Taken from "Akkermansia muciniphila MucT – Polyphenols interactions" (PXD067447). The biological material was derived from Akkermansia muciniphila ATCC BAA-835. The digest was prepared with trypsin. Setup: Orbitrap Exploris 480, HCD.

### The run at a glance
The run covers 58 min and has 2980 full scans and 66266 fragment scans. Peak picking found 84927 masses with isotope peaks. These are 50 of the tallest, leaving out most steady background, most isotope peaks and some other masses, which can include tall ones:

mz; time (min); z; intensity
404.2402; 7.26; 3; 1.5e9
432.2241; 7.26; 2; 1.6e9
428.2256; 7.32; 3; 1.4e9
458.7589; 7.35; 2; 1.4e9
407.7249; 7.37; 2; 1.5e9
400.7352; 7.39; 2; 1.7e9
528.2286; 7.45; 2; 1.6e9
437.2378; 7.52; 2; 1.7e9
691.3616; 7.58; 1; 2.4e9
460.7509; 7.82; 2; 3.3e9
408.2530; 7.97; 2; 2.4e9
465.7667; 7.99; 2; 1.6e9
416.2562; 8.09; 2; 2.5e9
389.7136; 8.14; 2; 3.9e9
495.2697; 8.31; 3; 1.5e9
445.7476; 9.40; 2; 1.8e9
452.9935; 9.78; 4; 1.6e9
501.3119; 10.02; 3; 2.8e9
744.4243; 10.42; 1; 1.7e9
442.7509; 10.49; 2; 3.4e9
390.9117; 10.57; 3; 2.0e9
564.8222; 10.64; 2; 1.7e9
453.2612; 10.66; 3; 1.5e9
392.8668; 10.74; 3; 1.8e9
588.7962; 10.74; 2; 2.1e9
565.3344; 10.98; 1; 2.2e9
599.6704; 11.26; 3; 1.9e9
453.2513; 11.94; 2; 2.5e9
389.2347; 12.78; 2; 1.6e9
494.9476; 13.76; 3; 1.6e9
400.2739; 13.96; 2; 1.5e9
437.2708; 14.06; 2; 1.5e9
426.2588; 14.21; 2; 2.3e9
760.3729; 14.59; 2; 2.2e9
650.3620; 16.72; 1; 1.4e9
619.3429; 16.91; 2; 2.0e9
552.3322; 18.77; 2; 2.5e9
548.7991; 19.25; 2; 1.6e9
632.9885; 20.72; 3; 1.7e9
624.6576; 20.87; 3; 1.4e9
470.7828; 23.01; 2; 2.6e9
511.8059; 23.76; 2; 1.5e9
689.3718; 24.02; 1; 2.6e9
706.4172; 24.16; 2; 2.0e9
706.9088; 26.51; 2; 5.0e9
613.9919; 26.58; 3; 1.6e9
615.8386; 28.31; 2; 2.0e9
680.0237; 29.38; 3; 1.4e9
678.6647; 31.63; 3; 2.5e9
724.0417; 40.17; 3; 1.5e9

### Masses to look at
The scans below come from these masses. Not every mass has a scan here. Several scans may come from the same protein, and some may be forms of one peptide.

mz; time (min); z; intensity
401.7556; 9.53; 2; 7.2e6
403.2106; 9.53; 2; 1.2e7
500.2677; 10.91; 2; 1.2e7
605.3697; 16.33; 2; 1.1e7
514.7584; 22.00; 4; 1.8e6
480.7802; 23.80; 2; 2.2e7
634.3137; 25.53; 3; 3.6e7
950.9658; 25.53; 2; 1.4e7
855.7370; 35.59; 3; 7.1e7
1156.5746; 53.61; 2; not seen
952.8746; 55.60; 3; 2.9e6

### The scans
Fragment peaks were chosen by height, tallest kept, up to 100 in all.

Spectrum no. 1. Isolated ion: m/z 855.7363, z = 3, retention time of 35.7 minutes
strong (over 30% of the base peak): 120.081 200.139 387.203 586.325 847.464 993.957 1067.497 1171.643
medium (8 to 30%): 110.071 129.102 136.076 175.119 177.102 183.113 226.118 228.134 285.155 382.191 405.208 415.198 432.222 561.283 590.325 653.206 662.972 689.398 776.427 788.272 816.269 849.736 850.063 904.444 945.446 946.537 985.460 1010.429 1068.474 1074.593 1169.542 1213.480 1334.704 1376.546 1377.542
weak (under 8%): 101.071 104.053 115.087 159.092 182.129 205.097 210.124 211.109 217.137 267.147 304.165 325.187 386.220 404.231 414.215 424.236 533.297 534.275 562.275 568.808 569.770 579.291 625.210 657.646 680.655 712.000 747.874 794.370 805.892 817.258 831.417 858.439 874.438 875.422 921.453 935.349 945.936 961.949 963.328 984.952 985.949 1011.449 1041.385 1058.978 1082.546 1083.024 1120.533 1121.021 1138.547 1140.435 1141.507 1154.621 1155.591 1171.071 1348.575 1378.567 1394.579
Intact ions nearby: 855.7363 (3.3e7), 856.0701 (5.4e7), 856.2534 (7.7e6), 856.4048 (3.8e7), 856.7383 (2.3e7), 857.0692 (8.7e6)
Candidate peptides: not identified

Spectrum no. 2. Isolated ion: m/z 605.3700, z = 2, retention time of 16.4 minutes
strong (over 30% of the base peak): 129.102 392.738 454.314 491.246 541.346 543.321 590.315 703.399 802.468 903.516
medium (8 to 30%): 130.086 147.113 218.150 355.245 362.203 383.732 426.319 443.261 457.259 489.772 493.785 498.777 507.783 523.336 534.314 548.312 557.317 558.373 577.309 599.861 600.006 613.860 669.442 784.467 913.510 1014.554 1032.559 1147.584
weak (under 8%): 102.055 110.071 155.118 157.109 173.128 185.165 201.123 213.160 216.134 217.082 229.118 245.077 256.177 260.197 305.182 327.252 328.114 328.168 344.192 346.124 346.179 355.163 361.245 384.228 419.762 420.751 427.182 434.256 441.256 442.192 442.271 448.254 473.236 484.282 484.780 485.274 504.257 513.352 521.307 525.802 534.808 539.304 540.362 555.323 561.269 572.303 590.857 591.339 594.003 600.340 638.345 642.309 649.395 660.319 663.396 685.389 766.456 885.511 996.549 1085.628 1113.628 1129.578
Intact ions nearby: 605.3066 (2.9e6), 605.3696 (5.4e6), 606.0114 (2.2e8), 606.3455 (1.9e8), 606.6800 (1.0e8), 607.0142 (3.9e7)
Candidate peptides: no confident match
Part of the spectrum fits: RVVVSKDETVIVEGSAK, charge 3, m/z 606.01; its peaks: 147.11 (y1); 218.15 (y2); 256.18 (b2); 305.18 (y3); 355.25 (b3); 362.20 (y4); 454.31 (b4); 491.25 (y5); 541.35 (b5); 590.32 (y6); 669.44 (b6); 703.40 (y7); 784.47 (b7); 802.47 (y8); 903.52 (y9); 913.51 (b8); 1014.55 (b9); 1032.56 (y10); 1113.63 (b10); 1147.58 (y11)

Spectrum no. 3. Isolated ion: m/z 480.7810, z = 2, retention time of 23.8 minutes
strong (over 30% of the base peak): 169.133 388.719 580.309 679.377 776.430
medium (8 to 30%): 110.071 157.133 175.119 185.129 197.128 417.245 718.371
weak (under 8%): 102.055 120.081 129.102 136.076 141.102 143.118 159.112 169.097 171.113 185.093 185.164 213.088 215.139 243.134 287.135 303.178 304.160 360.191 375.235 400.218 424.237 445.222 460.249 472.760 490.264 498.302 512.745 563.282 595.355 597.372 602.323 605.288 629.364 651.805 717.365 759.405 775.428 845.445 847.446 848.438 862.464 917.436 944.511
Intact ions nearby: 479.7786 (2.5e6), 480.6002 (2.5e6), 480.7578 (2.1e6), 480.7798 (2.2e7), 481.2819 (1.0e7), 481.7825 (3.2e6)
Candidate peptides:
1. LAPVYLER (prob. 99%)
Source protein: Xylose isomerase domain protein TIM barrel (Amuc_0254, B2UME8)
Explained peaks: 580.31 (y4); 388.72 (y6(2+)); 776.43 (y6); 679.38 (y5); 169.13 (int(PV-CO)); 197.13 (int(PV)); 157.13 (a2); 417.25 (y3); 185.13 (b2); 175.12 (y1); 215.14 (int(LE-CO)); 360.19 (int(PVY)); 243.13 (int(LE)); 304.16 (y2); 563.28 (y4-NH3); 759.41 (y6-NH3); 169.10 (int(AP)); 136.08 (immonium Y); 424.24 (y7(2+)); 400.22 (y3-NH3); 141.10 (int(AP-CO)); 287.14 (y2-NH3); 102.06 (immonium E); 602.32 (int(PVYLE))

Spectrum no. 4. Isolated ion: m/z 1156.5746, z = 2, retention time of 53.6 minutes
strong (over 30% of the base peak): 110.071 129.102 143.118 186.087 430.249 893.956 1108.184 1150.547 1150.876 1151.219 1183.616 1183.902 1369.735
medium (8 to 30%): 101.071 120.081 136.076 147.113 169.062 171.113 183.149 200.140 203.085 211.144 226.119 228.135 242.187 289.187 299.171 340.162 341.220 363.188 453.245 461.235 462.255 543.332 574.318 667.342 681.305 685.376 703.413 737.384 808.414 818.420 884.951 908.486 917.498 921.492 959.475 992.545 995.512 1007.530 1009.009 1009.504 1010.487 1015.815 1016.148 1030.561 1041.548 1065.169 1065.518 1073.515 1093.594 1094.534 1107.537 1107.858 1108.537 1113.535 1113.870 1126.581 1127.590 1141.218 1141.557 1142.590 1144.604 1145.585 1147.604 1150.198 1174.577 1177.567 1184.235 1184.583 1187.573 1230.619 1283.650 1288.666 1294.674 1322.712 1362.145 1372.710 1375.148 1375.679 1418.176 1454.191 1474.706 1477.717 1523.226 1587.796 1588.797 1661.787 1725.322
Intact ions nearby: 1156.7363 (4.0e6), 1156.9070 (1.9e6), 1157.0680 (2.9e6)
Candidate peptides: no confident match

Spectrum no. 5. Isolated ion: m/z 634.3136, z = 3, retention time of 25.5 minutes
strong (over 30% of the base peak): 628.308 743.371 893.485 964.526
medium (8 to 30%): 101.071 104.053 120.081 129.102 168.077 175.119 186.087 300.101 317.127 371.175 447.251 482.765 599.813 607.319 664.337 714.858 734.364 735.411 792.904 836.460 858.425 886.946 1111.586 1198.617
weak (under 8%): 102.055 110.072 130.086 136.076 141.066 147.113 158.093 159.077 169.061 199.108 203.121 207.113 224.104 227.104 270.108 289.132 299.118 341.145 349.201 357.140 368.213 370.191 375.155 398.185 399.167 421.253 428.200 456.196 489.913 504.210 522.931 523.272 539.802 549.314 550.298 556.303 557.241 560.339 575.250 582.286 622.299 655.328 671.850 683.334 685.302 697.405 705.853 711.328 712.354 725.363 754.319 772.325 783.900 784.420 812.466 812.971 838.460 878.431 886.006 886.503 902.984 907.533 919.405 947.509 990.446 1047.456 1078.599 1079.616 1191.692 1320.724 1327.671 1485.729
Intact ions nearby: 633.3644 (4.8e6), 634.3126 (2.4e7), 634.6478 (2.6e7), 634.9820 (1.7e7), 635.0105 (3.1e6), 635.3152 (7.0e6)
Candidate peptides:
1. QGMVGTESFAGTKGEFVR (prob. 99%)
Source protein: Xylose isomerase domain protein TIM barrel (Amuc_0254, B2UME8)
Explained peaks: 743.37 (y14(2+)); 628.31 (precursor-H2O(3+)); 893.49 (y8); 964.53 (y9); 792.90 (y15(2+)); 607.32 (y5); 734.36 (y14-H2O(2+)); 599.81 (y11(2+)); 317.13 (b3); 714.86 (y13(2+)); 300.10 (b3-NH3); 664.34 (y12(2+)); 186.09 (b2); 735.41 (y6); 104.05 (immonium M); 120.08 (immonium F); 1111.59 (y10); 482.77 (y9(2+)); 836.46 (y7); 858.43 (y16(2+)); 175.12 (y1); 1198.62 (y11); 886.95 (y17(2+)); 447.25 (y8(2+)); 101.07 (a1); 168.08 (b2-H2O); 556.30 (y10(2+)); 783.90 (y15-H2O(2+)); 772.33 (b8-H2O); 655.33 (y12-H2O(2+)); 299.12 (b3-H2O); 421.25 (y3); 399.17 (b4-NH3); 398.19 (b4-H2O); 141.07 (int(GT-H2O)); 685.30 (b7-H2O); 919.41 (b9-H2O); 169.06 (b2-NH3); 1485.73 (y14); 368.21 (y6(2+)); 1327.67 (y12); 158.09 (a2); 159.08 (int(GT)); 557.24 (b6-NH3); 456.20 (b5-NH3); 878.43 (y17-NH3(2+)); 1047.46 (b11-H2O); 289.13 (a3); 947.51 (y9-NH3); 102.06 (immonium E); 990.45 (b10-H2O); 705.85 (y13-H2O(2+)); 550.30 (y4)

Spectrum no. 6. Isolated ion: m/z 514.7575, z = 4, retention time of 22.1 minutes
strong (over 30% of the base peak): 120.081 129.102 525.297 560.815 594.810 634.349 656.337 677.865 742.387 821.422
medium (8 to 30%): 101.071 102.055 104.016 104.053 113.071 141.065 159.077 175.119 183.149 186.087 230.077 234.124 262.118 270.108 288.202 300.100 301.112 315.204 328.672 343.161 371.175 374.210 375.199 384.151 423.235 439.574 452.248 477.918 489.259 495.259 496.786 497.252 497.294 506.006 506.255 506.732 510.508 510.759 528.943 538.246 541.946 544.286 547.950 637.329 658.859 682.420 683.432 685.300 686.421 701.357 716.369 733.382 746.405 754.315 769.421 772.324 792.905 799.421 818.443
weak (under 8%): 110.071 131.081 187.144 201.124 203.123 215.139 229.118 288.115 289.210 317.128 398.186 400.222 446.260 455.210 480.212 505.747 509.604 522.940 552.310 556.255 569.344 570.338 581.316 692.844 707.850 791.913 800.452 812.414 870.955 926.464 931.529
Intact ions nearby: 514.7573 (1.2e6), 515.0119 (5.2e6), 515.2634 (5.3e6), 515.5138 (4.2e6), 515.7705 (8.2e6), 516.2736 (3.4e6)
Candidate peptides:
1. (-17.03)-QGM(+15.99)VGTESFAGTKGEFVRR (prob. 90%)
Source protein: Xylose isomerase domain protein TIM barrel (Amuc_0254, B2UME8)
Explained peaks: 560.82 (y10(2+)); 677.87 (y12(2+)); 525.30 (y9(2+)); 634.35 (y11(2+)); 120.08 (immonium F); 742.39 (y13(2+)); 821.42 (y15(2+)); 547.95 (y15(3+)); 102.06 (immonium E); 175.12 (y1); 733.38 (y13-H2O(2+)); 104.05 (immonium M); 452.25 (y12(3+)); 101.07 (immonium Q); 423.24 (y11(3+)); 496.79 (y8(2+)); 374.21 (y10(3+)); 495.26 (y13(3+)); 141.07 (a2); 528.94 (y14(3+)); 159.08 (int(GT)); 792.91 (y14(2+)); 131.08 (int(GT-CO)); 812.41 (y15-H2O(2+)); 446.26 (y7(2+)); 870.96 (y16(2+))

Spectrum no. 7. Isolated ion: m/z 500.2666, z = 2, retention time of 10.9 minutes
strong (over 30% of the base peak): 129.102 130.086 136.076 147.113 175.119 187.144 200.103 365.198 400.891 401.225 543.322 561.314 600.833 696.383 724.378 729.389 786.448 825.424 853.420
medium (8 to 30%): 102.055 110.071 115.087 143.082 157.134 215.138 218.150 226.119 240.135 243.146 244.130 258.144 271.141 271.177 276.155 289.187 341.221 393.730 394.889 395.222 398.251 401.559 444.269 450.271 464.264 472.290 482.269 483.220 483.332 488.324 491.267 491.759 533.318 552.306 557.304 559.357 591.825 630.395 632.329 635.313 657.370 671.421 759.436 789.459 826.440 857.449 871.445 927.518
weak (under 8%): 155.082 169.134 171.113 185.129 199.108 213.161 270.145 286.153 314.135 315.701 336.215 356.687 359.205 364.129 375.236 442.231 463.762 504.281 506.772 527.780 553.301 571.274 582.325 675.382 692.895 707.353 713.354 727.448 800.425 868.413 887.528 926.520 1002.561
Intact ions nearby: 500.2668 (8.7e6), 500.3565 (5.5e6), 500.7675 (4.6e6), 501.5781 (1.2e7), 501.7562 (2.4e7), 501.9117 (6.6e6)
Candidate peptides:
1. AAGAPQESLR (prob. 95%)
Source protein: Glycosyl transferase family 11 (Amuc_0942, B2UQN9)
Explained peaks: 729.39 (y6); 365.20 (y6(2+)); 175.12 (y1); 200.10 (b3); 857.45 (y8); 102.06 (immonium E); 115.09 (a2); 271.18 (y2-NH3); 143.08 (b2); 226.12 (int(GAP)); 243.15 (a4); 271.14 (b4); 504.28 (y4); 800.43 (y7); 356.69 (y6-NH3(2+)); 375.24 (y3)
Looks chimeric with: TIDKALSPR, charge 2, m/z 500.79; its peaks: 215.14 (b2); 359.21 (y3); 472.29 (y4); 543.32 (y5); 671.42 (y6); 786.45 (y7)

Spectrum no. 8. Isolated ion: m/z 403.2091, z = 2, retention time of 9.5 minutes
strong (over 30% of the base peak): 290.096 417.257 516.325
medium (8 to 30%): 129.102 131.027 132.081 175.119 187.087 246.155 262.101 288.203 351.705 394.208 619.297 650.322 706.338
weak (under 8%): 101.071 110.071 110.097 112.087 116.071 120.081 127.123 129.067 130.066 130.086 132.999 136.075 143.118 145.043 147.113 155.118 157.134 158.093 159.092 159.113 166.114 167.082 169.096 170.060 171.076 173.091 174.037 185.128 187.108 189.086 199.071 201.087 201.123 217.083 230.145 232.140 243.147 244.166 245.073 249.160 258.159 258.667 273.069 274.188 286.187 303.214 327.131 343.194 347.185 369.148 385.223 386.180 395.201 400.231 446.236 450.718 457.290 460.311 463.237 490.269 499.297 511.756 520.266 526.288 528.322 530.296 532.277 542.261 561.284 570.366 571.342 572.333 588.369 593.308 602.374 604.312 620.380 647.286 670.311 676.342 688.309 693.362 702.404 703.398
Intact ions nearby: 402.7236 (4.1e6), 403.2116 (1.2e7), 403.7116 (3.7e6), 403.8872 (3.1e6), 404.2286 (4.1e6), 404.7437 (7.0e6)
Candidate peptides:
1. VSSEDIR (prob. 90%)
Source protein: Xylose isomerase domain protein TIM barrel (Amuc_0254, B2UME8)
Explained peaks: 175.12 (y1); 706.34 (y6); 288.20 (y2); 158.09 (y1-NH3); 159.11 (a2); 187.11 (b2); 112.09 (immonium R-NH3); 385.22 (y3-H2O); 169.10 (b2-H2O); 532.28 (y4)

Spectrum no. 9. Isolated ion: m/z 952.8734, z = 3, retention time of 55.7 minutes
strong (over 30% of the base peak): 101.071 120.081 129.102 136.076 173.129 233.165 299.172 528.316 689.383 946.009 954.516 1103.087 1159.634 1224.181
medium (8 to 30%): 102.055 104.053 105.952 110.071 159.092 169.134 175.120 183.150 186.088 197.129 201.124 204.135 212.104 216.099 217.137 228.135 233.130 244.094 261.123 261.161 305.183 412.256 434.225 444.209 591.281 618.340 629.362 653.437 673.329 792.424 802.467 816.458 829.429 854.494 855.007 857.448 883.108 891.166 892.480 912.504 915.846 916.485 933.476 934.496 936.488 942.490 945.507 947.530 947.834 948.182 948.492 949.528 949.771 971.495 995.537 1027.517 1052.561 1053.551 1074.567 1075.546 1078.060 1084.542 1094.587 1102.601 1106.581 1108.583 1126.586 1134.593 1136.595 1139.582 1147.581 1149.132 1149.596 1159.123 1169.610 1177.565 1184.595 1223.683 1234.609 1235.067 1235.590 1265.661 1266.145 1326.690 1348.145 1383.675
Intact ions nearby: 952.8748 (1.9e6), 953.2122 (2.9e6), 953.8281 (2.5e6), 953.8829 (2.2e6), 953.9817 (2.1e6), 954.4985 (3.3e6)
Candidate peptides: no peptide assigned

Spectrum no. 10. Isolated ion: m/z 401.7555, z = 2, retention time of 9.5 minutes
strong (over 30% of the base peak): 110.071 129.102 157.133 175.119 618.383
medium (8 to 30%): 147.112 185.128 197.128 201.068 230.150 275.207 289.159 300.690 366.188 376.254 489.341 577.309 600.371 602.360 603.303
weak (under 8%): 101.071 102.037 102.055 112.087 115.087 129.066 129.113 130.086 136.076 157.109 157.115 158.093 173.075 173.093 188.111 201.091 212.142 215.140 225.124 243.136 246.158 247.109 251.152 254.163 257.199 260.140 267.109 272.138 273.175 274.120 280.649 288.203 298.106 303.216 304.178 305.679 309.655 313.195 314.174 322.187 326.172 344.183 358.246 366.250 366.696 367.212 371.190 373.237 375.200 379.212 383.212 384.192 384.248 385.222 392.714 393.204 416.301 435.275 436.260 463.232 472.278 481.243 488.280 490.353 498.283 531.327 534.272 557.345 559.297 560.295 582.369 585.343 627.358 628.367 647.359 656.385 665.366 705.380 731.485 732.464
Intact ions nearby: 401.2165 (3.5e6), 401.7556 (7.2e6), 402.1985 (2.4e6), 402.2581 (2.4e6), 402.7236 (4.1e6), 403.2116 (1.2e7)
Candidate peptides:
1. AIELTKK (prob. 99%)
Source protein: Xylose isomerase domain protein TIM barrel (Amuc_0254, B2UME8)
Explained peaks: 157.13 (a2); 618.38 (y5); 129.10 (y1-H2O); 185.13 (b2); 600.37 (y5-H2O); 489.34 (y4); 376.25 (y3); 275.21 (y2); 147.11 (y1); 300.69 (y5-H2O(2+)); 130.09 (y1-NH3); 314.17 (b3); 102.06 (immonium E); 472.28 (int(ELTK)); 344.18 (int(ELT)); 326.17 (int(ELT-H2O)); 358.25 (y3-H2O); 257.20 (y2-H2O)

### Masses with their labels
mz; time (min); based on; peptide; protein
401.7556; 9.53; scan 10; AIELTKK; Xylose isomerase domain protein TIM barrel (B2UME8)
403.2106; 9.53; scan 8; VSSEDIR; Xylose isomerase domain protein TIM barrel (B2UME8)
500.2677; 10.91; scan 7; AAGAPQESLR; Glycosyl transferase family 11 (B2UQN9)
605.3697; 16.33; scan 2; unassigned; -
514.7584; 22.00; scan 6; (-17.03)-QGM(+15.99)VGTESFAGTKGEFVRR; Xylose isomerase domain protein TIM barrel (B2UME8)
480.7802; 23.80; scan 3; LAPVYLER; Xylose isomerase domain protein TIM barrel (B2UME8)
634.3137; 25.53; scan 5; QGMVGTESFAGTKGEFVR; Xylose isomerase domain protein TIM barrel (B2UME8)
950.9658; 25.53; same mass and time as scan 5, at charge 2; QGMVGTESFAGTKGEFVR; Xylose isomerase domain protein TIM barrel (B2UME8)
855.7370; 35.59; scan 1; unassigned; -
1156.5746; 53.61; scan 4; unassigned; -
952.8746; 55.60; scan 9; unassigned; -

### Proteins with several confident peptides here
- Scans 3, 5, 6, 8 and 10: 5 peptides of Xylose isomerase domain protein TIM barrel (Amuc_0254, B2UME8). These scans cover residues 90-96, 134-152, 156-163 and 290-296 of its 311 residues.